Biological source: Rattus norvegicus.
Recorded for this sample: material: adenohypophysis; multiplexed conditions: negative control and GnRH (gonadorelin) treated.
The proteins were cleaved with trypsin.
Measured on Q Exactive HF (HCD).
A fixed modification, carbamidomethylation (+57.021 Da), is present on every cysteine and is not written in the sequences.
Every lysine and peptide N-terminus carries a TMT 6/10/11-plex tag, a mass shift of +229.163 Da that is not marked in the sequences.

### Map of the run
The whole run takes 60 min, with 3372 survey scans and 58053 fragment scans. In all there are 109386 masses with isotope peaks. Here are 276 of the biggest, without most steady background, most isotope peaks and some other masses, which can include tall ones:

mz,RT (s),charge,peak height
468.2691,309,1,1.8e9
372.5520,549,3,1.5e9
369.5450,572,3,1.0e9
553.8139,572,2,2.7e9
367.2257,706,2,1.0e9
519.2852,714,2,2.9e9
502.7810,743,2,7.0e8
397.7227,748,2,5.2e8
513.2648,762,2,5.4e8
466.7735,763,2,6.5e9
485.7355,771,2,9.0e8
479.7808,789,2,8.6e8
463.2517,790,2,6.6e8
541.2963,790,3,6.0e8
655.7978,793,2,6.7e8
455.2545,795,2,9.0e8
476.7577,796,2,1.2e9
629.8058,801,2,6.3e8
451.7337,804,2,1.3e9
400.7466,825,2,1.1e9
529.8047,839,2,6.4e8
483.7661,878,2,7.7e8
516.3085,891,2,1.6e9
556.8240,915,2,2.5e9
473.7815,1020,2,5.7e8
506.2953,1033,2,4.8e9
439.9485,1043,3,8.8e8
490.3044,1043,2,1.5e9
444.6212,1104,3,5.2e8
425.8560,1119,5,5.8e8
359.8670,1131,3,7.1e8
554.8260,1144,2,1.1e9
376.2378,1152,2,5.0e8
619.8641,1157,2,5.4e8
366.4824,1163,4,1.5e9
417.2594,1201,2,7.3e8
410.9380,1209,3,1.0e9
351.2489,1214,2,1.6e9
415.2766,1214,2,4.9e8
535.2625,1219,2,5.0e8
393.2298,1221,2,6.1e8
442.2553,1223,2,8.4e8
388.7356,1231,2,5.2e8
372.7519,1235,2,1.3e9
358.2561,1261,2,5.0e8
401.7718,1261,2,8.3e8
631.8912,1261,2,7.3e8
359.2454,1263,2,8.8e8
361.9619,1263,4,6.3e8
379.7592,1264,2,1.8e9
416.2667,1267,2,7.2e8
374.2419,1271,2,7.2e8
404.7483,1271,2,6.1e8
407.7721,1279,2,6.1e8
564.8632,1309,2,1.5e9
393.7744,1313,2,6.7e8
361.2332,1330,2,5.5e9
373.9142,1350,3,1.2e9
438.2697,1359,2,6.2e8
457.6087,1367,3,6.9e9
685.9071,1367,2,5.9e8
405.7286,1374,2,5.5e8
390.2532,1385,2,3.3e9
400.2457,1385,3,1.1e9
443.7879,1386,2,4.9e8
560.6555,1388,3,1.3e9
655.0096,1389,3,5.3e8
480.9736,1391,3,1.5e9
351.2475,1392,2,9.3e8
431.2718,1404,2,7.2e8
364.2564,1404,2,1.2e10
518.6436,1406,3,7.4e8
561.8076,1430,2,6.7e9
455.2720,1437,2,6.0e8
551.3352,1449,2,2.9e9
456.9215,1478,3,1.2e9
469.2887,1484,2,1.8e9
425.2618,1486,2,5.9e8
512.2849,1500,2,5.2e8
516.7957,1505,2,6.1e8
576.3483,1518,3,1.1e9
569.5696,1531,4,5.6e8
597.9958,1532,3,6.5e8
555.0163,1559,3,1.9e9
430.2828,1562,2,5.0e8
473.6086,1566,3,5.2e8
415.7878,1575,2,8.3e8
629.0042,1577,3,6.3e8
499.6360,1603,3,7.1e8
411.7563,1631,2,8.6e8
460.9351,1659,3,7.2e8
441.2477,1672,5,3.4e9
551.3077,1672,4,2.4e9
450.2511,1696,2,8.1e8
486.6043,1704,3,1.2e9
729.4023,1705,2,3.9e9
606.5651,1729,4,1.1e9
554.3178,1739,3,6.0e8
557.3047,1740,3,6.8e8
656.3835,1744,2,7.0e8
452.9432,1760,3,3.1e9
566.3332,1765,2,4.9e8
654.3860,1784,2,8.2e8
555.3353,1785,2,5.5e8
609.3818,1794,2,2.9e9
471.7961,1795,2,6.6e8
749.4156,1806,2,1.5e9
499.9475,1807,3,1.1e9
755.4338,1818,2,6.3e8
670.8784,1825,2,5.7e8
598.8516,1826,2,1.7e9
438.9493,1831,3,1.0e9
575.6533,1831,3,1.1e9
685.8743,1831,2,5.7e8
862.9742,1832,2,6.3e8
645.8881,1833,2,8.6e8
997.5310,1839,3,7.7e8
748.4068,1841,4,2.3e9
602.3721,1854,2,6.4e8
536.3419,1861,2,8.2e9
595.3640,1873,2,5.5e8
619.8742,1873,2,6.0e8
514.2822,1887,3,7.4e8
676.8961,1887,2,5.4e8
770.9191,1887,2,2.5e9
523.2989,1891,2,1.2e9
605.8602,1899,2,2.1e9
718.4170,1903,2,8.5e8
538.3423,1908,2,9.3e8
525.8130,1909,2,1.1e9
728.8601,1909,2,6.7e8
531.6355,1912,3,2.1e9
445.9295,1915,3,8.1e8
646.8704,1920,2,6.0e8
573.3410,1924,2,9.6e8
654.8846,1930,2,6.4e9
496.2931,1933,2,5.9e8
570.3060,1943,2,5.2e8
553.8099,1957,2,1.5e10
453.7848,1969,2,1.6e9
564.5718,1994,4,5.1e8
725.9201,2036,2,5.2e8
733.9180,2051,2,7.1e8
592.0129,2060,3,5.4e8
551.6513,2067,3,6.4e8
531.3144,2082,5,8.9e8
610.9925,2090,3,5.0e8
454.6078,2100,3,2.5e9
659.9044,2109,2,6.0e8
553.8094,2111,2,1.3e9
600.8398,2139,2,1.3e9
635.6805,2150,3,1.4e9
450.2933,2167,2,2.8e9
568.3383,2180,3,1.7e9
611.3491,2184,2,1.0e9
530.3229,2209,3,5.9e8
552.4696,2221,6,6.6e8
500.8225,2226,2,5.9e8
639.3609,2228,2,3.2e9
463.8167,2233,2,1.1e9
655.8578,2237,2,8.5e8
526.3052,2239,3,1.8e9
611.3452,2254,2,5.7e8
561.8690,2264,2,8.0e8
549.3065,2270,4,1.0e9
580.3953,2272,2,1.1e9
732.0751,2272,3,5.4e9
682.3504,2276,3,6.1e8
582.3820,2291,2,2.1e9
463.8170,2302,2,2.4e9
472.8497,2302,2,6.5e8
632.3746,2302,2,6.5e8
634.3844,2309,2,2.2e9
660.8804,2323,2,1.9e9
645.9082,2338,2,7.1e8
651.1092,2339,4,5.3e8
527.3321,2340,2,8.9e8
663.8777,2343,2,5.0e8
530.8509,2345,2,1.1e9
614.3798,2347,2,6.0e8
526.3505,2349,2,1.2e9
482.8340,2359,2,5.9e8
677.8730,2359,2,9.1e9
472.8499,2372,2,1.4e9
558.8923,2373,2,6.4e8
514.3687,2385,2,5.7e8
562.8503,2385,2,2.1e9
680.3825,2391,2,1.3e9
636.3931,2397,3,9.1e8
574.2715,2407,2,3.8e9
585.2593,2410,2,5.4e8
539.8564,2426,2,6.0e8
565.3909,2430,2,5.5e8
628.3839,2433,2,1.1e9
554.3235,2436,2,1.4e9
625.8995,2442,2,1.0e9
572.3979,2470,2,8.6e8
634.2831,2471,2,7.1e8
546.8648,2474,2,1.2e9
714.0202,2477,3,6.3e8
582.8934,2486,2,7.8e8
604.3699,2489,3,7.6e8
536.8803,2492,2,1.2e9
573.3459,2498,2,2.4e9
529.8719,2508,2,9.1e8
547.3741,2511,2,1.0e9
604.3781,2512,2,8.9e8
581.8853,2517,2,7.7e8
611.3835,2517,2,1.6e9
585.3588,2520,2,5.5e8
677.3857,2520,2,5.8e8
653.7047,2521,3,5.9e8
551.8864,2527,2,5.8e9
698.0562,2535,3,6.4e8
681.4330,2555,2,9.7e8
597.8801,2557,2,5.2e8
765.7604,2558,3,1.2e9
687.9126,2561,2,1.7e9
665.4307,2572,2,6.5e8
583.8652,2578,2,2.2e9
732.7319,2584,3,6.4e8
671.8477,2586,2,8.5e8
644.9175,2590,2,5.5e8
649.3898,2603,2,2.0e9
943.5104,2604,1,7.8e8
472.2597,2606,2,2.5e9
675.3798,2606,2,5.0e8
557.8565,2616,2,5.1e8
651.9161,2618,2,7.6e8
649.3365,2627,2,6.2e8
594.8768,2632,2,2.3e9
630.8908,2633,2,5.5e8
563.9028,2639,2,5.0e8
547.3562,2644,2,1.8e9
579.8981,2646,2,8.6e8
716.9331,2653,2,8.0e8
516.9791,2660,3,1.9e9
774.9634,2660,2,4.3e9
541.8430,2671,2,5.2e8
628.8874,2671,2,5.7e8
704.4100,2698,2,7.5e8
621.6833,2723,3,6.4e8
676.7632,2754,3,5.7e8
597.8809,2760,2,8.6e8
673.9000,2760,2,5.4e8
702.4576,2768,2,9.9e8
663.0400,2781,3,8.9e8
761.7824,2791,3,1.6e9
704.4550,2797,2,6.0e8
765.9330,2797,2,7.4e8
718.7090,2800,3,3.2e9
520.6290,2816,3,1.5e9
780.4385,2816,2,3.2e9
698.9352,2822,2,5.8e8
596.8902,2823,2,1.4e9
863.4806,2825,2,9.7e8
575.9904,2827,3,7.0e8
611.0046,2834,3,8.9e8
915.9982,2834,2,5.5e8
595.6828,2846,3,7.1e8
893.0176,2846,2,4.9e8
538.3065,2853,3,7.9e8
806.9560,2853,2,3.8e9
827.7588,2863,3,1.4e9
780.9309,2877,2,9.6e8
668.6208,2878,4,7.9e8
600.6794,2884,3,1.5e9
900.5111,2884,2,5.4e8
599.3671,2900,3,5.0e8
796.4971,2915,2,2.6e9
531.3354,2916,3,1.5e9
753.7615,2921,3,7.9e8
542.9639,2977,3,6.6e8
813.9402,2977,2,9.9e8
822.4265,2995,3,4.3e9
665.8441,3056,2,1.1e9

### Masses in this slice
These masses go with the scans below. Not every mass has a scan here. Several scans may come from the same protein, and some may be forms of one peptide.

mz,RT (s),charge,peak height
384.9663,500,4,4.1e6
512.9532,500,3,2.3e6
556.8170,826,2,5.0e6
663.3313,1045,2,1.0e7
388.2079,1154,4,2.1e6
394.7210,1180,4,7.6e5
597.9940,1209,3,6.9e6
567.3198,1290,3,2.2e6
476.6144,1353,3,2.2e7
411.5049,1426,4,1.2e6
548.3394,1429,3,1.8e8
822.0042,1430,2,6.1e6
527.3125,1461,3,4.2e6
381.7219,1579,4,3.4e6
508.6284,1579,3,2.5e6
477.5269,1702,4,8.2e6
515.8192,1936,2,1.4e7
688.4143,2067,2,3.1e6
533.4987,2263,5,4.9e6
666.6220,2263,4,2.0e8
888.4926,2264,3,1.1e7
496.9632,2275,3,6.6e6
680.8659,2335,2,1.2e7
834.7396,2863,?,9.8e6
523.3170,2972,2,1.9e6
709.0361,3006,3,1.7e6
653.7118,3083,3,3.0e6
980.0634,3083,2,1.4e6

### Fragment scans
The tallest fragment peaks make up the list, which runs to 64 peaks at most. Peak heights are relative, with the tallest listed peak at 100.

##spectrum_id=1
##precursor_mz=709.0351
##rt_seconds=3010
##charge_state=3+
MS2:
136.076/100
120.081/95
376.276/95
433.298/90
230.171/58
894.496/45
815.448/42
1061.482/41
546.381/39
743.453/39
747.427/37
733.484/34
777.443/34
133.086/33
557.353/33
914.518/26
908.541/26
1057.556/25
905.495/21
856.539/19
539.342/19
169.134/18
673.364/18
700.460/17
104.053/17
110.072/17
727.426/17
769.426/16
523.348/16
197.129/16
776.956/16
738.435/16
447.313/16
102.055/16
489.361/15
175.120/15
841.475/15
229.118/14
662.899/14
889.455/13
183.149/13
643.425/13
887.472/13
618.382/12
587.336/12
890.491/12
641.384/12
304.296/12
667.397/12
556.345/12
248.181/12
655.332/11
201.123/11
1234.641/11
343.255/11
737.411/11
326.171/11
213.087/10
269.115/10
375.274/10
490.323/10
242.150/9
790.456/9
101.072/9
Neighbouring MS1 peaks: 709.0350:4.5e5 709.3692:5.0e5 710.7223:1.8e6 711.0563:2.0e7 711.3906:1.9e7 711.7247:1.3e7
Matched peaks:
y1 +K 376.276
y2 +G 433.298
y3 +L 546.381
y5 +DE 790.456
b2 +FL 490.323
b3 +Q 618.382
b4 +E 747.427
b5 +F 894.496
b6 +Y 1057.556
y6-H2O 887.472
immonium Q 101.072
immonium E 102.055
immonium F 120.081
immonium Y 136.076
tag ion 230.171
Interpretation: FLQEFYYDDELGK
Posterior probability: 0.98
From: DNA replication licensing factor MCM7 (Mcm7, A6KSS8)

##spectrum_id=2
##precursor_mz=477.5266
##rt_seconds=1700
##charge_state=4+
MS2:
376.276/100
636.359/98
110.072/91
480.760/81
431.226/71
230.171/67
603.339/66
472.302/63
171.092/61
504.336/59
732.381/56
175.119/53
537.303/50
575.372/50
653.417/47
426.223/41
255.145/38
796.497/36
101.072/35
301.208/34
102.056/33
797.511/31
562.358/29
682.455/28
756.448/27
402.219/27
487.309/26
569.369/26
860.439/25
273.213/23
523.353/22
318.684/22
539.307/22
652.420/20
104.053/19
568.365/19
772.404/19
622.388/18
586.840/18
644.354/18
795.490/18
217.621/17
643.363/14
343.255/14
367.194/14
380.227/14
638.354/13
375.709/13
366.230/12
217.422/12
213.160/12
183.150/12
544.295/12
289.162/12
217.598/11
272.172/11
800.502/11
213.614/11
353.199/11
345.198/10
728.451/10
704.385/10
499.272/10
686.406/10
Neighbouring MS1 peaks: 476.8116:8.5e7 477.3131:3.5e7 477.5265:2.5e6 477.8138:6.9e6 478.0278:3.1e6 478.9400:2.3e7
Matched peaks:
y1 +R 175.119
y2 +N 289.162
y3 +H 426.223
y3^2+ 213.614
y4 +L 539.307
y5 +P 636.359
y5^2+ 318.684
b1 +D 345.198
b2 +G 402.219
b3 +P 499.272
b5^2+ +PH 367.194
b6^2+ +Q 431.226
b7^2+ +V 480.760
b8^2+ +L 537.303
b9^2+ +V 586.840
immonium Q 101.072
immonium H 110.072
tag ion 230.171
Interpretation: DGPPHQVLVVPLHNR
Posterior probability: 0.99
From: Pre-rRNA-processing protein TSR1 homolog (Tsr1, D3ZEM8)

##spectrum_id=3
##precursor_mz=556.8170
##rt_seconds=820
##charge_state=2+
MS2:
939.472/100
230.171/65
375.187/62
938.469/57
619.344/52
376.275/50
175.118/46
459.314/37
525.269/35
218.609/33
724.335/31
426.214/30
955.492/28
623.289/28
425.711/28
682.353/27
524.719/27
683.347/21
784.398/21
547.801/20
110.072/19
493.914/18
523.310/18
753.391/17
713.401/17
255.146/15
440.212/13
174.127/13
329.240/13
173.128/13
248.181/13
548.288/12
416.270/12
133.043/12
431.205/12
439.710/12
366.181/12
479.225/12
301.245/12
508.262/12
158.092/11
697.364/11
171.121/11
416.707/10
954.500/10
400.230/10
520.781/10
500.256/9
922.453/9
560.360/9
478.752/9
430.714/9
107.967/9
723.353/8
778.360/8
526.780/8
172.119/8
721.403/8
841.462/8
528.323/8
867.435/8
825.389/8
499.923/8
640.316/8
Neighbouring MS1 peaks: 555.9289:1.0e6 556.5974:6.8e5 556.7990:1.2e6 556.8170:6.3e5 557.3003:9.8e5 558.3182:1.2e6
Matched peaks:
y1 +R 175.118
y3 +QP 400.230
y6 +PAE 697.364
y7 +S 784.398
b1 +V 329.240
b2 +S 416.270
b5 +PAE 713.401
b6 +Q 841.462
y1-NH3 158.092
y2-NH3 255.146
a1 301.245
tag ion 230.171
Interpretation: VSPAEQPR
Posterior probability: 0.99
From: F-box protein 33 (Fbxo33, A0A8I6ADZ5)

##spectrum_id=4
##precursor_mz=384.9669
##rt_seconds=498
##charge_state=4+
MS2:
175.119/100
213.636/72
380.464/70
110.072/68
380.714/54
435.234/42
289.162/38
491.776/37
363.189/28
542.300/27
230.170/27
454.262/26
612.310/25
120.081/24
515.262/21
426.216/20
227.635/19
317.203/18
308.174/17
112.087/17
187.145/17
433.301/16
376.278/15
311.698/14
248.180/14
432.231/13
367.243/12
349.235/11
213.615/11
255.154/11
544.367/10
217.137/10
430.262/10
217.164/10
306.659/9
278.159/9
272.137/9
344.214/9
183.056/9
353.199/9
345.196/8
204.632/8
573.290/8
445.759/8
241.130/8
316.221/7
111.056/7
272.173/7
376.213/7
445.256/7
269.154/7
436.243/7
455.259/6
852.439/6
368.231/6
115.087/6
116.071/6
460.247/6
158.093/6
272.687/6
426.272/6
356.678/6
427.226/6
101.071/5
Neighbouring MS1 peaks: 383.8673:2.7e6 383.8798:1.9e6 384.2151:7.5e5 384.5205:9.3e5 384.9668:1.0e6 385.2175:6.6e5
Matched peaks:
y1 +R 175.119
y2 +N 289.162
y4 +PE 515.262
y5 +P 612.310
y5^2+ 306.659
y7^2+ +TR 435.234
y8^2+ +I 491.776
y9^2+ +T 542.300
b1 +S 317.203
b2 +H 454.262
b2^2+ 227.635
b3^2+ +T 278.159
y1-NH3 158.093
y2-NH3 272.137
y7-NH3 852.439
b3-H2O^2+ 269.154
precursor-H2O^4+ 380.464
precursor-NH3^4+ 380.714
immonium H 110.072
immonium R-NH3 112.087
tag ion 230.170
Interpretation: SHTITRPPENR
Posterior probability: 0.99
From: Paternally-expressed gene 3 protein (Peg3, A0A8I5Y6D0)

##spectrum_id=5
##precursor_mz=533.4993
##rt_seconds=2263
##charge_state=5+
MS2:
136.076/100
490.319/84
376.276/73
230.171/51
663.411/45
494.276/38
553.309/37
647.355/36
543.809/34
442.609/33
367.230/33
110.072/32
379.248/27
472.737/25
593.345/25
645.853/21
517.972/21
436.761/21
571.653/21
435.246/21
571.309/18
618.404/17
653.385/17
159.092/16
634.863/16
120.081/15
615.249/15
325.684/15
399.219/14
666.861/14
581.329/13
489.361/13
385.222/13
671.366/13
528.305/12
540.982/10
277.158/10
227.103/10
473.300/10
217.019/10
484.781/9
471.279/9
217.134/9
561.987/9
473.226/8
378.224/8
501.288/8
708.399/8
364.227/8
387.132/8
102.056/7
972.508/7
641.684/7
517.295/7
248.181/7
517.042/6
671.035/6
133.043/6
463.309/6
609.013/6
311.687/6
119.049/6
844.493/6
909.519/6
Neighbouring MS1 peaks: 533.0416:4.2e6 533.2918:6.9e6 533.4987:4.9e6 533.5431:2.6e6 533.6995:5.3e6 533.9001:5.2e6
Matched peaks:
y1 +K 376.276
y2 +N 490.319
y3 +Y 653.385
b4^2+ 378.224
b5^2+ +N 435.246
b6^2+ +V 484.781
b7^2+ +K 663.411
b7^3+ 442.609
b9^3+ +PE 517.972
b11^3+ +CL 609.013
b12^3+ +D 647.355
b13^3+ +A 671.035
int. PE 227.103
int. PEC 387.132
int. PECLD 615.249
immonium E 102.056
immonium H 110.072
immonium F 120.081
immonium C(cam) 133.043
immonium Y 136.076
tag ion 230.171
b13^3+ M+1 671.366
Interpretation: LQFHNVKPECLDAYNK
Posterior probability: 0.99
From: Glioblastoma amplified sequence (Nipsnap2, Q5RK08)

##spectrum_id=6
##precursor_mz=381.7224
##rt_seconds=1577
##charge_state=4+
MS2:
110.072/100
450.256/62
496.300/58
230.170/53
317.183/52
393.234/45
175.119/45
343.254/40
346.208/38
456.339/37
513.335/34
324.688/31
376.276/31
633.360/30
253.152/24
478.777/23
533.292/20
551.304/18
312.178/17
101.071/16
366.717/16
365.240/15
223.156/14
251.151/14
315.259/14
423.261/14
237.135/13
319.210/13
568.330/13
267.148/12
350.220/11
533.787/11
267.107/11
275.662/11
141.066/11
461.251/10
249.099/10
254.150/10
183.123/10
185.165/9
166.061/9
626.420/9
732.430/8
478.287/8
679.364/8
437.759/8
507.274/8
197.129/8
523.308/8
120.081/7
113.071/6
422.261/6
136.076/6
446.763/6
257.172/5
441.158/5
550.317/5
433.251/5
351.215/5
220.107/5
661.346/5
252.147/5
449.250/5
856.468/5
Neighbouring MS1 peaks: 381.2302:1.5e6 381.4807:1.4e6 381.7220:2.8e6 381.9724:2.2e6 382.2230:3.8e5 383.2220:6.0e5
Matched peaks:
y1 +R 175.119
y2 +H 312.178
y4 +LA 496.300
y5 +H 633.360
y5^2+ 317.183
y6 +V 732.430
y6^2+ 366.717
y7^2+ +L 423.261
b1 +Y 393.234
b2 +G 450.256
b3 +T 551.304
b4 +Q 679.364
y4-H2O 478.287
y8-NH3^2+ 478.777
b3-H2O 533.292
b4-H2O 661.346
a1 365.240
a2 422.261
a3 523.308
int. HL-CO 223.156
int. VH 237.135
int. HL 251.151
int. LVH 350.220
immonium Q 101.071
immonium H 110.072
immonium Y 136.076
tag ion 230.170
Interpretation: YGTQLVHLAHR
Posterior probability: 0.99
From: DNA replication licensing factor MCM7 (Mcm7, A6KSS8)

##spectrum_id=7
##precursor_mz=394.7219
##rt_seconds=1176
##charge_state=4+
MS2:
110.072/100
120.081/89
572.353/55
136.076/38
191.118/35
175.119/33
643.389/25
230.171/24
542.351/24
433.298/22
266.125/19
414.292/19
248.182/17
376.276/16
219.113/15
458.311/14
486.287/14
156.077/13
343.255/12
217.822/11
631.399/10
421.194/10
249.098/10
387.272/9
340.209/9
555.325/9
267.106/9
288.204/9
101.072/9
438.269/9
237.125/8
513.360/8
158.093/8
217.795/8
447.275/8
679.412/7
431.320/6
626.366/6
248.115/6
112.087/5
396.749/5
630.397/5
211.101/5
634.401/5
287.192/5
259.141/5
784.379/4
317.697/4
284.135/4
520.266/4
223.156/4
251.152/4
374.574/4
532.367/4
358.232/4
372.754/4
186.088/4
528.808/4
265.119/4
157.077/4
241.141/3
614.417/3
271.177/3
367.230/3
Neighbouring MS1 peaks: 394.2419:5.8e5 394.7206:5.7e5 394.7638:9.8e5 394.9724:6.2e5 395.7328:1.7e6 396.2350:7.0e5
Matched peaks:
y1 +H 156.077
y2 +Q 284.135
y3 +H 421.194
y3^2+ 211.101
y4 +V 520.266
y6 +TY 784.379
b1 +L 343.255
b2 +A 414.292
b3 +Q 542.351
b4 +H 679.412
b4^2+ 340.209
b5^2+ +I 396.749
b6^2+ +T 447.275
b7^2+ +Y 528.808
y2-H2O 266.125
y2-NH3 267.106
b6-H2O^2+ 438.269
immonium Q 101.072
immonium H 110.072
immonium Y 136.076
tag ion 230.171
Interpretation: LAQHITYVHQH
Posterior probability: 0.99
From: DNA replication licensing factor MCM7 (Mcm7, A6KSS8)

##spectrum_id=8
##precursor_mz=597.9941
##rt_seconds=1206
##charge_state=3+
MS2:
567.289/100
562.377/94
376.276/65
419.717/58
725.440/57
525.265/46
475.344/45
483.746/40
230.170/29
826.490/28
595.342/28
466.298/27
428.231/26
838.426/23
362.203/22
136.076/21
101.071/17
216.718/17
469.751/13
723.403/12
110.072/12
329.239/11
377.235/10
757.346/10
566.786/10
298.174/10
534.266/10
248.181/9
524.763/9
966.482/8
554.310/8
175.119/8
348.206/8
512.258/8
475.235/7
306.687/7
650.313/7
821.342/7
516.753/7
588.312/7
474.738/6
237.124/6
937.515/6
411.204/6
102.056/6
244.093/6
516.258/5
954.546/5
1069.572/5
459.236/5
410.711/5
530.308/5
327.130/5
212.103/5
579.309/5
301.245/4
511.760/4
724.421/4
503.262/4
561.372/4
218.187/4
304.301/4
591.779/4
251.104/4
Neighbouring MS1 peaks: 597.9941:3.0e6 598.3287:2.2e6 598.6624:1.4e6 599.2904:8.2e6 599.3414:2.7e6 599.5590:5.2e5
Matched peaks:
y1 +K 376.276
y2 +V 475.344
y3 +S 562.377
y4 +Y 725.440
y5 +T 826.490
y6 +Q 954.546
y7 +D 1069.572
b1 +V 329.239
b2 +H 466.298
b3 +E 595.342
b3^2+ 298.174
b4 +Q 723.403
b4^2+ 362.203
b5 +D 838.426
b5^2+ 419.717
b6 +Q 966.482
b6^2+ 483.746
b7^2+ +T 534.266
y6-NH3 937.515
b5-H2O^2+ 410.711
b5-NH3^2+ 411.204
b6-H2O^2+ 474.738
b6-NH3^2+ 475.235
b7-H2O^2+ 525.265
b9-H2O^2+ 650.313
a1 301.245
int. QD 244.093
int. YS 251.104
immonium Q 101.071
immonium E 102.056
immonium H 110.072
immonium Y 136.076
tag ion 230.170
Interpretation: VHEQDQTYSVK
Posterior probability: 0.99
From: Paternally-expressed gene 3 protein (Peg3, A0A8I5Y6D0)

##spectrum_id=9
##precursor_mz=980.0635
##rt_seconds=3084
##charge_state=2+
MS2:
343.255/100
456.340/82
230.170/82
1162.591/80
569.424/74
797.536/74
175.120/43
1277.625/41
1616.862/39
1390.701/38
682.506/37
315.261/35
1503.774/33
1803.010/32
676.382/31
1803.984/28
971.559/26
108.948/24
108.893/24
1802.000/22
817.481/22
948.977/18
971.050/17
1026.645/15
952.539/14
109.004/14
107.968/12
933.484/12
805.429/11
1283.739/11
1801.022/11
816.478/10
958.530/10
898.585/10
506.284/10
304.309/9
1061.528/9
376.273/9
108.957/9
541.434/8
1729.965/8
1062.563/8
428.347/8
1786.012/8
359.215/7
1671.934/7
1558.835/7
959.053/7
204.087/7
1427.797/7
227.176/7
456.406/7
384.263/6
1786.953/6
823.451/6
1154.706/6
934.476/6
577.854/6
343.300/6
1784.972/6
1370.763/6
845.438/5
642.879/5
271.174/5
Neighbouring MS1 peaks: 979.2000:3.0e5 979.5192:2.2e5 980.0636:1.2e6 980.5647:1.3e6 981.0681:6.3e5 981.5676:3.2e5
Matched peaks:
y1 +R 175.120
y6 676.382
y7 +E 805.429
y8 +Q 933.484
y9 +Q 1061.528
y10 +T 1162.591
y11 +D 1277.625
y12 +L 1390.701
y13 +L 1503.774
y14 +L 1616.862
b1 +L 343.255
b2 +L 456.340
b3 +L 569.424
b4 +L 682.506
b5 +D 797.536
b6 +T 898.585
b7 +Q 1026.645
b8 +Q 1154.706
b9 +E 1283.739
b10 +S 1370.763
b11 +G 1427.797
b12 +M 1558.835
b13 +L 1671.934
y2-NH3 271.174
y3-NH3 384.263
a1 315.261
a2 428.347
a3 541.434
precursor-H2O^2+ 971.050
precursor-NH3^2+ 971.559
int. LL 227.176
tag ion 230.170
Interpretation: LLLLDTQQESGMLLR
Posterior probability: 0.99
From: Pre-rRNA-processing protein TSR1 homolog (Tsr1, D3ZEM8)

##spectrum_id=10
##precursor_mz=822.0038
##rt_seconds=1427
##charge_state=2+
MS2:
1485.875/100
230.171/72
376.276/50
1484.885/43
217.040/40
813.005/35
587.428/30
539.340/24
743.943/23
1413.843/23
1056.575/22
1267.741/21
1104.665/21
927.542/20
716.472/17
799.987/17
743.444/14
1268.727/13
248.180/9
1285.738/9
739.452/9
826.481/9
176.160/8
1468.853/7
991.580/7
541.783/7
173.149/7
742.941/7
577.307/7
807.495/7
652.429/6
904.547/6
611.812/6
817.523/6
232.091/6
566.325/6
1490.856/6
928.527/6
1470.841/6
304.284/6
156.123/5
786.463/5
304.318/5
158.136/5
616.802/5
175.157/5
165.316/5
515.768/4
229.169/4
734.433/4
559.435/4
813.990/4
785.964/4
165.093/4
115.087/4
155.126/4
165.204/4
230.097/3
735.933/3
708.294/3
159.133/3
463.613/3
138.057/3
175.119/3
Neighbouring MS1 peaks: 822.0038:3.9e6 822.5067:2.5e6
Matched peaks:
y1 +K 376.276
y2 +Y 539.340
y3 +L 652.429
y4 +S 739.452
y5 +S 826.481
y6 +T 927.542
y7 +E 1056.575
b1 +K 587.428
b2 +E 716.472
b3 +T 817.523
b4 +S 904.547
b5 +S 991.580
b6 +L 1104.665
b7 +Y 1267.741
a1 559.435
precursor-H2O^2+ 813.005
tag ion 230.171
Interpretation: KETSSLYK
Posterior probability: 0.99
From: Glioblastoma amplified sequence (Nipsnap2, Q5RK08)

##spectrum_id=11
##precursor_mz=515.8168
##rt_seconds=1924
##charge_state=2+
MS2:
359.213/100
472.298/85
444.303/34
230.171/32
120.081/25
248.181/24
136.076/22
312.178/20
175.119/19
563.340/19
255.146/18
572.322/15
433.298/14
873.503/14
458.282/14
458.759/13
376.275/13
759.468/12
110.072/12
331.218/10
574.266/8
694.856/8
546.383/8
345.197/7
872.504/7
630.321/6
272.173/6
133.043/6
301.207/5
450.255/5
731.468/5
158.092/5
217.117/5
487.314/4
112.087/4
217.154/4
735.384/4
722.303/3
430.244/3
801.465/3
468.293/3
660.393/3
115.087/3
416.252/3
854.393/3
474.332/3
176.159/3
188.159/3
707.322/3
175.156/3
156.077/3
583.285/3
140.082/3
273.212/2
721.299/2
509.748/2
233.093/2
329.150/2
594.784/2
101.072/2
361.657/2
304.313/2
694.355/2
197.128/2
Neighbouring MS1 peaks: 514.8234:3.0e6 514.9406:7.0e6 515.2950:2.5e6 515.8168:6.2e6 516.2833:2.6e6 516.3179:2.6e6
Matched peaks:
y1 +R 175.119
y2 +P 272.173
y4 +PV 468.293
b2 +GY 450.255
b3 +L 563.340
b4 +P 660.393
b5 +V 759.468
y1-NH3 158.092
y2-NH3 255.146
a5 731.468
immonium R-NH3 112.087
immonium Y 136.076
tag ion 230.171
Interpretation: GYLPVPR
Posterior probability: 0.99
From: Choline/ethanolamine transporter FLVCR1 (Flvcr1, M0RB11)

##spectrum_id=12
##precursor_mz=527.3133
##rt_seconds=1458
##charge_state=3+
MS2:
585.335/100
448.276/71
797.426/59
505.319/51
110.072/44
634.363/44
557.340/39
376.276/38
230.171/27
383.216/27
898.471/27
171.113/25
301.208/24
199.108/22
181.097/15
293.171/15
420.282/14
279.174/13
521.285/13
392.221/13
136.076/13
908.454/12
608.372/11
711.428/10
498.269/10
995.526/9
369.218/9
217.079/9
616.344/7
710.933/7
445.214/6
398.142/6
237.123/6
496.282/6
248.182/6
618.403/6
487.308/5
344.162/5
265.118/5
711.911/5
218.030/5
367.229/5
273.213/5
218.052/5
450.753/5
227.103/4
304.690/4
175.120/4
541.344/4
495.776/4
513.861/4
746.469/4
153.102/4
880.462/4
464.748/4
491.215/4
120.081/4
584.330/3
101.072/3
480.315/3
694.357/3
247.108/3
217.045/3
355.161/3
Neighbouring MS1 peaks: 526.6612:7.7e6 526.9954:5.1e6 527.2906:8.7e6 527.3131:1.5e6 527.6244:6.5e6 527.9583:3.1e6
Matched peaks:
y1 +K 376.276
y2 +E 505.319
y3 +I 618.403
y4 +Q 746.469
b1 +H 367.229
b2 +L 480.315
b3 +Q 608.372
b3^2+ 304.690
y2-H2O 487.308
immonium Q 101.072
immonium H 110.072
tag ion 230.171
Interpretation: HLQPEQIEK
Posterior probability: 0.99
From: Phosphodiesterase (Pde1c, A0A8I6AMU0)
Probable co-eluting peptide: AFHPTYEEK, 3+, precursor 527.29. Ions: b2 448.276, b3 585.335, y3 634.363, y4 797.426, y5 898.471, y6 995.526

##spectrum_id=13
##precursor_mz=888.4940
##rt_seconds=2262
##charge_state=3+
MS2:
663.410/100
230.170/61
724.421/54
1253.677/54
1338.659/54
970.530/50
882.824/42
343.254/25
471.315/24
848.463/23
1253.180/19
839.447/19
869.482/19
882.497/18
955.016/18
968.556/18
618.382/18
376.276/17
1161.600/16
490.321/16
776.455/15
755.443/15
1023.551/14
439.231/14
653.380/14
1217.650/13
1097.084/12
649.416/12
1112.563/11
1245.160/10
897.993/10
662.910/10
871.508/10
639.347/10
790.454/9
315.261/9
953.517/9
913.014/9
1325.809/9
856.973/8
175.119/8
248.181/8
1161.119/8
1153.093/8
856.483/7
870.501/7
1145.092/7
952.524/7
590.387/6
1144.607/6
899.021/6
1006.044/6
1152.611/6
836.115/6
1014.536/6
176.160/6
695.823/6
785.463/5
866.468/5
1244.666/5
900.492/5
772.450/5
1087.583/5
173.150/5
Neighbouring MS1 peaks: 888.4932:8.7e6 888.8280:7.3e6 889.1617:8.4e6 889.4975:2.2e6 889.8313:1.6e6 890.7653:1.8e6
Same neutral mass as scan 5, in a different charge state and at about the same time. Recurring here: that scan's b7^2+, y1, y2 and y3.
Matched peaks:
y1 +K 376.276
y2 +N 490.321
y3 +Y 653.380
y4 +A 724.421
y5 +D 839.447
y6 +L 952.524
y7 +C 1112.563
y9 +PE 1338.659
y10^2+ +K 848.463
y11^2+ +V 897.993
y12^2+ +N 955.016
y13^2+ +H 1023.551
y14^2+ +F 1097.084
y15^2+ +Q 1161.119
b1 +L 343.254
b2 +Q 471.315
b3 +F 618.382
b4 +H 755.443
b5 +N 869.482
b6 +V 968.556
b7 +K 1325.809
b7^2+ 663.410
b9^2+ +PE 776.455
b10^2+ +C 856.483
b11^2+ +L 913.014
b12^2+ +D 970.530
b13^2+ +A 1006.044
b14^2+ +Y 1087.583
b15^2+ +N 1144.607
y13-H2O^2+ 1014.536
y15-NH3^2+ 1152.611
a1 315.261
a3 590.387
precursor-H2O^3+ 882.497
precursor-NH3^3+ 882.824
tag ion 230.170
Interpretation: LQFHNVKPECLDAYNK
Posterior probability: 0.99
From: Glioblastoma amplified sequence (Nipsnap2, Q5RK08)

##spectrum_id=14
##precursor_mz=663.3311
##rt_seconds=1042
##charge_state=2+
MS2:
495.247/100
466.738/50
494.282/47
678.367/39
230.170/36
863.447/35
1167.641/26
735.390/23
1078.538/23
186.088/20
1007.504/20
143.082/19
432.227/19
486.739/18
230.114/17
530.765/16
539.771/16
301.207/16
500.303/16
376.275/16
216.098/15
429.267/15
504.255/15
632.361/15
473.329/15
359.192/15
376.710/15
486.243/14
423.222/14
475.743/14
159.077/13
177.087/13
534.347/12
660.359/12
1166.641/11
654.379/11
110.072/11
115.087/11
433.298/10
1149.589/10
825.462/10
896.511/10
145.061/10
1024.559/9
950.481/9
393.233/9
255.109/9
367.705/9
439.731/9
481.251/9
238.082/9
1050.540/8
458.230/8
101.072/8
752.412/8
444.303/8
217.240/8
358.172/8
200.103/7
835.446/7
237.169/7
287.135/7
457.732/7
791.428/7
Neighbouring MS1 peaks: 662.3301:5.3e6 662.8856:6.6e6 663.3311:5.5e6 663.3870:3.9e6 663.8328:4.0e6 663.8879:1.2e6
Matched peaks:
y2 +AS 177.087
b1 +Y 393.233
b2 +T 494.282
b4 +PS 678.367
b5 +G 735.390
b6 +Q 863.447
b7 +S 950.481
b8 +G 1007.504
b9 +A 1078.538
y2-H2O 159.077
y3-H2O 230.114
y5-H2O 358.172
b4-H2O 660.359
a9 1050.540
int. GAA 200.103
int. SGA 216.098
int. SGAA 287.135
immonium Q 101.072
tag ion 230.170
Interpretation: YTPSGQSGAAAS
Posterior probability: 0.99
From: Fructose-bisphosphate aldolase A (Aldoa, P05065)

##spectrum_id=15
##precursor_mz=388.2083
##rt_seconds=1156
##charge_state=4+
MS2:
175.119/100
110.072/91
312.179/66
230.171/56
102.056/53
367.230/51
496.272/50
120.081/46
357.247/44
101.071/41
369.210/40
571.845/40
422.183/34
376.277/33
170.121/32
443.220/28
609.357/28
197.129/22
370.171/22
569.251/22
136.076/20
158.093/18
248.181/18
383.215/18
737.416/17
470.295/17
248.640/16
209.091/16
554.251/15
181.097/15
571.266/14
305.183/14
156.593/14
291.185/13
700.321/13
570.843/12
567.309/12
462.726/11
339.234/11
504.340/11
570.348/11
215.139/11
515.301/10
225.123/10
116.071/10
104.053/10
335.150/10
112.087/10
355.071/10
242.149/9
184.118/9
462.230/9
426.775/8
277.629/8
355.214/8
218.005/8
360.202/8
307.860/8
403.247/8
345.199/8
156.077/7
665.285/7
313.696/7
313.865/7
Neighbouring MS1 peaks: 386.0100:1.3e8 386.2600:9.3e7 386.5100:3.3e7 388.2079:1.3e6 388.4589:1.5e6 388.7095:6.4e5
Matched peaks:
y1 +R 175.119
y2 +H 312.179
y2^2+ 156.593
y3 +M 443.220
y5 +EQ 700.321
b1 +H 367.230
b1^2+ 184.118
b2 +E 496.272
b2^2+ 248.640
b3 +L 609.357
b3^2+ 305.183
b4 +Q 737.416
b4^2+ 369.210
y1-NH3 158.093
y4-NH3 554.251
y4-NH3^2+ 277.629
y7-H2O^2+ 462.230
y7-NH3^2+ 462.726
b4-H2O^2+ 360.202
a1 339.234
int. LQ 242.149
immonium Q 101.071
immonium E 102.056
immonium M 104.053
immonium H 110.072
immonium R-NH3 112.087
tag ion 230.171
Interpretation: HELQLEQMHR
Posterior probability: 0.99
From: Serine/threonine-protein kinase 10 (Stk10, E9PTG8)

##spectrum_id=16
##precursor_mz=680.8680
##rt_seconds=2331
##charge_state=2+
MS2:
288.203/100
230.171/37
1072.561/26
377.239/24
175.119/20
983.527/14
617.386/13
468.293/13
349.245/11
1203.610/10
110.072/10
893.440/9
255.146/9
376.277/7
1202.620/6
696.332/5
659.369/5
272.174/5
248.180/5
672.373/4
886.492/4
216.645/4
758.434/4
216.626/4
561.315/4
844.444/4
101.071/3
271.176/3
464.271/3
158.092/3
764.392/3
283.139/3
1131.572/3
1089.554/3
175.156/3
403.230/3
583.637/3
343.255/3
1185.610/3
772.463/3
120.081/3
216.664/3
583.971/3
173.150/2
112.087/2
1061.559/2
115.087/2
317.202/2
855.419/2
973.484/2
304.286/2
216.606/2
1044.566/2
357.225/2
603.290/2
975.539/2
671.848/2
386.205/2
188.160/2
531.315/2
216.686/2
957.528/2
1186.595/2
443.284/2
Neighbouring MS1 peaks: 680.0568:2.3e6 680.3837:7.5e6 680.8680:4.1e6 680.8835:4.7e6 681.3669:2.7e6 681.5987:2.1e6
Matched peaks:
y1 +R 175.119
y2 +P 272.174
y4 +PV 468.293
b1 +S 317.202
b2 +F 464.271
b4 +WN 764.392
b5 +E 893.440
b7 +PV 1089.554
b8 +P 1186.595
y1-NH3 158.092
y2-NH3 255.146
a7 1061.559
precursor-H2O^2+ 671.848
immonium R-NH3 112.087
immonium F 120.081
tag ion 230.171
Interpretation: SFWNEPVPR
Posterior probability: 0.99
From: Glioblastoma amplified sequence (Nipsnap2, Q5RK08)

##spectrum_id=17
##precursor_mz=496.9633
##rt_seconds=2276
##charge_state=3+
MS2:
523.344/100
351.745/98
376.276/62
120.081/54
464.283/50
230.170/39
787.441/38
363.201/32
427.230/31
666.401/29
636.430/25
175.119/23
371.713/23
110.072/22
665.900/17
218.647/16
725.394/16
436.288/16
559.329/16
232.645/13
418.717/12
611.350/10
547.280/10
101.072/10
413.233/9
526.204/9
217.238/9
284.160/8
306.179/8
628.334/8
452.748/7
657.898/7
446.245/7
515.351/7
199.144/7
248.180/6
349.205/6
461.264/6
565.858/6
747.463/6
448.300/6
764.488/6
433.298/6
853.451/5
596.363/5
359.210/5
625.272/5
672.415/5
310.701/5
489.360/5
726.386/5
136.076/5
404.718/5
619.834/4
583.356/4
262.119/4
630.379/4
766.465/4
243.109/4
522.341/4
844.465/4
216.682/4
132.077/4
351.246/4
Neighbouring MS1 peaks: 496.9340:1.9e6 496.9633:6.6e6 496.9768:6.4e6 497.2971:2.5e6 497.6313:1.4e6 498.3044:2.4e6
Matched peaks:
y1 +K 376.276
y2 +F 523.344
y3 +L 636.430
y4 +Q 764.488
b2 +PH 464.283
b2^2+ 232.645
b3 +F 611.350
b3^2+ 306.179
b4 +N 725.394
b4^2+ 363.201
b5 +Q 853.451
b5^2+ 427.230
y4-NH3 747.463
b5-NH3^2+ 418.717
a2 436.288
a3 583.356
int. NQ 243.109
int. FN 262.119
immonium Q 101.072
immonium H 110.072
immonium F 120.081
tag ion 230.170
Interpretation: PHFNQLFK
Posterior probability: 0.99
From: LIM domain and actin-binding protein 1 (Lima1, F1LR10)

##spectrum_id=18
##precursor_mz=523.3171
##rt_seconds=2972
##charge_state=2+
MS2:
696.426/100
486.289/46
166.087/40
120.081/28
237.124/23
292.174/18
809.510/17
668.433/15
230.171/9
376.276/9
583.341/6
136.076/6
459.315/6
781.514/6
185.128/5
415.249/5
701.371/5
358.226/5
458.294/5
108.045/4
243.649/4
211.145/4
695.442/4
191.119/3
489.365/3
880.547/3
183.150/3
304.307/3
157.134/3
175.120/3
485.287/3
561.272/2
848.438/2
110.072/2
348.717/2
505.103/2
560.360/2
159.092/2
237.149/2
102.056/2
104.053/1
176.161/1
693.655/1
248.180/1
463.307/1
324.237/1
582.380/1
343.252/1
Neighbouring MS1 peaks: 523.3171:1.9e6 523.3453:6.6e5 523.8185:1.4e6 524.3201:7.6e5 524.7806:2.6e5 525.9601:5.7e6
Matched peaks:
y1 +F 166.087
y2 +A 237.124
b1 +Q 358.226
b2 +G 415.249
b3 +A 486.289
b4 +P 583.341
b5 +L 696.426
b6 +I 809.510
b7 +A 880.547
a3 458.294
a5 668.433
a6 781.514
int. IA-CO 157.134
int. PL-CO 183.150
int. IA 185.128
int. PL 211.145
immonium F 120.081
tag ion 230.171
Interpretation: QGAPLIAF
Posterior probability: 0.99
From: Pre-rRNA-processing protein TSR1 homolog (Tsr1, D3ZEM8)

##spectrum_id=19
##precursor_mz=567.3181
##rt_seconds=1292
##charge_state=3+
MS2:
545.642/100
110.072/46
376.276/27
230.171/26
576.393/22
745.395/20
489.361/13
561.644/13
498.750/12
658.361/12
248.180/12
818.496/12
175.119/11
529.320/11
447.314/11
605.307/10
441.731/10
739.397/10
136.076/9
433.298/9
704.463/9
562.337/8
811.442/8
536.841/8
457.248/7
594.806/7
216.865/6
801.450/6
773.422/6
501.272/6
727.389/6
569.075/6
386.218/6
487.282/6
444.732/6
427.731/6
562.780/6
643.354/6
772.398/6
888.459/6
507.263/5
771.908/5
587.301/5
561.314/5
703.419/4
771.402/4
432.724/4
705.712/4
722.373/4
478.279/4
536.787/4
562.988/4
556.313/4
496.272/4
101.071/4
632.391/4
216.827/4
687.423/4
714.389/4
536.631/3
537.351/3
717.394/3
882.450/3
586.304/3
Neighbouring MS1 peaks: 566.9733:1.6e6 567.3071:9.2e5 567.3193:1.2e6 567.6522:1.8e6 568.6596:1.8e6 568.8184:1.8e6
Matched peaks:
y1 +K 376.276
y2 +L 489.361
y3 +S 576.393
y5 +NQ 818.496
y6^2+ +H 478.279
b3 +ALD 529.320
b4 +E 658.361
b5 +S 745.395
b6 +H 882.450
b6^2+ 441.731
b7^2+ +N 498.750
b8^2+ +Q 562.780
y4-NH3 687.423
b5-H2O 727.389
b6-H2O^2+ 432.724
a5 717.394
precursor-H2O^3+ 561.314
precursor-NH3^3+ 561.644
immonium Q 101.071
immonium H 110.072
tag ion 230.171
Interpretation: ALDESHNQSLK
Posterior probability: 0.99
From: Serine/threonine-protein kinase 10 (Stk10, E9PTG8)

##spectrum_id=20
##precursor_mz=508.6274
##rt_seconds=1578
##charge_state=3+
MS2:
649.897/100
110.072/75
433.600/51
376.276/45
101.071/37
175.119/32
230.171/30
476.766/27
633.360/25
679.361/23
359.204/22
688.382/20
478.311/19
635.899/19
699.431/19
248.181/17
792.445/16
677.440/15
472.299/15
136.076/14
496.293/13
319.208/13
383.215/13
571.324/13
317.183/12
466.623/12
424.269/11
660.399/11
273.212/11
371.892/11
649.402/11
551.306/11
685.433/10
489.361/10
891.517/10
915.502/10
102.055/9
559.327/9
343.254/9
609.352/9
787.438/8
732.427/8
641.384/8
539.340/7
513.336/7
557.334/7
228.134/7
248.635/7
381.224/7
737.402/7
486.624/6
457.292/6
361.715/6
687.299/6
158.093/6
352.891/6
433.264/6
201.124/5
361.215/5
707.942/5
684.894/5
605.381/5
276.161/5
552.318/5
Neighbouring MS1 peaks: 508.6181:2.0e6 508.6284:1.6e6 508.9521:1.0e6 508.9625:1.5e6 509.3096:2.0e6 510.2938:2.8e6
Same neutral mass as scan 6, at another charge and at about the same time. Shared peaks include that scan's b3, b4, y1, y5, y5^2+ and y6.
Matched peaks:
y1 +R 175.119
y3 +AH 383.215
y5 +HL 633.360
y5^2+ 317.183
y6 +V 732.427
b3 +YGT 551.306
b4 +Q 679.361
b5 +L 792.445
b6 +V 891.517
y1-NH3 158.093
immonium Q 101.071
immonium H 110.072
immonium Y 136.076
tag ion 230.171
Interpretation: YGTQLVHLAHR
Posterior probability: 0.99
From: DNA replication licensing factor MCM7 (Mcm7, A6KSS8)

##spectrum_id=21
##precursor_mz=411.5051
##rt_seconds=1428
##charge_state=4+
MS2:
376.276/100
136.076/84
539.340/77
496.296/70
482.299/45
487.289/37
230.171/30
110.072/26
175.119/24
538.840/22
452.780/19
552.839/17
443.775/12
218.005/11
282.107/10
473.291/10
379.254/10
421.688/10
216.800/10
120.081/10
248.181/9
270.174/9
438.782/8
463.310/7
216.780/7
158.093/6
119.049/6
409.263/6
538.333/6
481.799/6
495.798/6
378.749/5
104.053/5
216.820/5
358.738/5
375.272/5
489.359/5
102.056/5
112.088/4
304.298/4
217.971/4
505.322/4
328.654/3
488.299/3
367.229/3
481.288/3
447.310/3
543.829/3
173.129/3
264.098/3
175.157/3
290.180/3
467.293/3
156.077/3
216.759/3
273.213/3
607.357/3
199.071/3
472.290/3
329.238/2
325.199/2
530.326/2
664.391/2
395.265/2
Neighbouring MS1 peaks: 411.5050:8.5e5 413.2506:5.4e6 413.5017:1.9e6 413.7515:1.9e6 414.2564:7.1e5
Matched peaks:
y1 +K 376.276
y2 +Y 539.340
y2^2+ 270.174
b2^2+ +KE 358.738
b3^2+ +T 409.263
b4^2+ +S 452.780
b5^2+ +S 496.296
b6^2+ +L 552.839
b4-H2O^2+ 443.775
b5-H2O^2+ 487.289
b6-H2O^2+ 543.829
immonium E 102.056
immonium Y 136.076
tag ion 230.171
Interpretation: KETSSLYK
Posterior probability: 0.98
From: Glioblastoma amplified sequence (Nipsnap2, Q5RK08)

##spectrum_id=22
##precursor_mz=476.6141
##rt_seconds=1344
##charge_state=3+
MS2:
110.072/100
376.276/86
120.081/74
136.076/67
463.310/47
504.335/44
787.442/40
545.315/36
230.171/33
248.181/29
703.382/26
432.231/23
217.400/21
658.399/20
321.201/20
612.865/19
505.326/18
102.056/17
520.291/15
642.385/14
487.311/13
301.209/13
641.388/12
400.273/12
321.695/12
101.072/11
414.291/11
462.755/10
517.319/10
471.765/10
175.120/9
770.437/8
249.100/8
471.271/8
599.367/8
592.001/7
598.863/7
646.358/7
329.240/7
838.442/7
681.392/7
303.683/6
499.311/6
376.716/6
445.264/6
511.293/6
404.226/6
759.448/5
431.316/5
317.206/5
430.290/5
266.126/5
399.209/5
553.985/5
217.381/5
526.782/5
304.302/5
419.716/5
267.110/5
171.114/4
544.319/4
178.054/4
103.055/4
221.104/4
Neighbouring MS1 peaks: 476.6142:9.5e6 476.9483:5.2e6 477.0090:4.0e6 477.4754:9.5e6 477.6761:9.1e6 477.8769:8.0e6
Matched peaks:
y1 +K 376.276
y2 +Q 504.335
y3 +H 641.388
y3^2+ 321.201
y4 +E 770.437
b1 +S 317.206
b2 +D 432.231
b3 +L 545.315
b4 +I 658.399
b5 +E 787.442
b6^2+ +H 462.755
b7^2+ +Q 526.782
y2-NH3 487.311
y4-H2O^2+ 376.716
a3 517.319
a5 759.448
int. EH-H2O 249.100
int. HQ 266.126
int. EH 267.110
immonium Q 101.072
immonium E 102.056
immonium H 110.072
tag ion 230.171
Interpretation: SDLIEHQK
Posterior probability: 0.99
From: Paternally-expressed gene 3 protein (Peg3, A0A8I5Y6D0)

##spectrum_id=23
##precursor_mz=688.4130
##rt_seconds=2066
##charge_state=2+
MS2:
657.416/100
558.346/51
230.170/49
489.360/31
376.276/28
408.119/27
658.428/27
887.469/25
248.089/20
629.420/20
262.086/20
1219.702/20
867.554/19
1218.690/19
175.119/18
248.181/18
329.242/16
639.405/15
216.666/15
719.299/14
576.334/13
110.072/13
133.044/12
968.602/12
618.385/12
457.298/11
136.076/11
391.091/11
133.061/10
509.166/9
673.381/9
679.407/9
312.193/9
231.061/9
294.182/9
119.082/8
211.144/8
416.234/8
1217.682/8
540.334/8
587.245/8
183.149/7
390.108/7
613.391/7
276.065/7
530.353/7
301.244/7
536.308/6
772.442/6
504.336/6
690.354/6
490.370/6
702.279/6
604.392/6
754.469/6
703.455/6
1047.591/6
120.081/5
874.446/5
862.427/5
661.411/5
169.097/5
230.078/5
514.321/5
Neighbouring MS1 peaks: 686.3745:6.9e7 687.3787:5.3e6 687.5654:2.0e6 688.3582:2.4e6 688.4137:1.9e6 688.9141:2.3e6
Matched peaks:
y1 +K 376.276
y2 +L 489.360
y3 +D 604.392
y4 +V 703.455
b2 +GE 416.234
b6 772.442
b7 +D 887.469
precursor-H2O^2+ 679.407
tag ion 230.170
Interpretation: GEASVVDLK
Posterior probability: 0.99
From: Phosphodiesterase (Pde1c, A0A8I6AMU0)

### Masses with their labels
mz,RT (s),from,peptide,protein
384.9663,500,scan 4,SHTITRPPENR,Peg3
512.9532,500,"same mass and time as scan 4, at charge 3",SHTITRPPENR,Peg3
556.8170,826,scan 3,VSPAEQPR,Fbxo33
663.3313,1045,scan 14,YTPSGQSGAAAS,Aldoa
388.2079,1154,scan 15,HELQLEQMHR,Stk10
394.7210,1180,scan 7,LAQHITYVHQH,Mcm7
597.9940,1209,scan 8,VHEQDQTYSVK,Peg3
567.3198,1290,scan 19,ALDESHNQSLK,Stk10
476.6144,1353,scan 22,SDLIEHQK,Peg3
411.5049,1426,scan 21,KETSSLYK,Nipsnap2
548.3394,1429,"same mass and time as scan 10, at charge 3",KETSSLYK,Nipsnap2
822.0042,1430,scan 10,KETSSLYK,Nipsnap2
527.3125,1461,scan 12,HLQPEQIEK,Pde1c
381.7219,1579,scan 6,YGTQLVHLAHR,Mcm7
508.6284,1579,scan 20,YGTQLVHLAHR,Mcm7
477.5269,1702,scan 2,DGPPHQVLVVPLHNR,Tsr1
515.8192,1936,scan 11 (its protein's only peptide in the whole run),GYLPVPR,Flvcr1 (rests on one peptide)
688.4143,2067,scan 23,GEASVVDLK,Pde1c
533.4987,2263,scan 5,LQFHNVKPECLDAYNK,Nipsnap2
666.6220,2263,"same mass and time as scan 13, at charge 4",LQFHNVKPECLDAYNK,Nipsnap2
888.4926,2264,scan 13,LQFHNVKPECLDAYNK,Nipsnap2
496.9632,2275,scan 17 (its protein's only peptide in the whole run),PHFNQLFK,Lima1 (rests on one peptide)
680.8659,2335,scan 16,SFWNEPVPR,Nipsnap2
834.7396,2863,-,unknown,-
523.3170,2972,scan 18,QGAPLIAF,Tsr1
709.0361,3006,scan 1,FLQEFYYDDELGK,Mcm7
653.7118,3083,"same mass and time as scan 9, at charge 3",LLLLDTQQESGMLLR,Tsr1
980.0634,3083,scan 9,LLLLDTQQESGMLLR,Tsr1

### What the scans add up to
- Scans 1, 6, 7 and 20: 3 peptides of DNA replication licensing factor MCM7 (Mcm7, A6KSS8). These scans cover residues 16-28, 33-43 and 533-543 of its 719 residues.
- Scans 2, 9 and 18: 3 peptides of Pre-rRNA-processing protein TSR1 homolog (Tsr1, D3ZEM8). These scans cover residues 87-101, 228-242 and 583-590 of its 812 residues.
- Scans 4, 8 and 22: 3 peptides of Paternally-expressed gene 3 protein (Peg3, A0A8I5Y6D0). These scans cover residues 705-715, 947-954 and 1257-1267 of its 1660 residues.
- Scans 5, 10, 13, 16 and 21: 3 peptides of Glioblastoma amplified sequence (Nipsnap2, Q5RK08). These scans cover residues 63-86 and 168-176 of its 281 residues.
- Scans 12 and 23: 2 peptides of Phosphodiesterase (Pde1c, A0A8I6AMU0). These scans cover residues 18-26 and 54-62 of its 768 residues.
- Scans 15 and 19: 2 peptides of Serine/threonine-protein kinase 10 (Stk10, E9PTG8). These scans cover residues 587-596 and 901-911 of its 967 residues.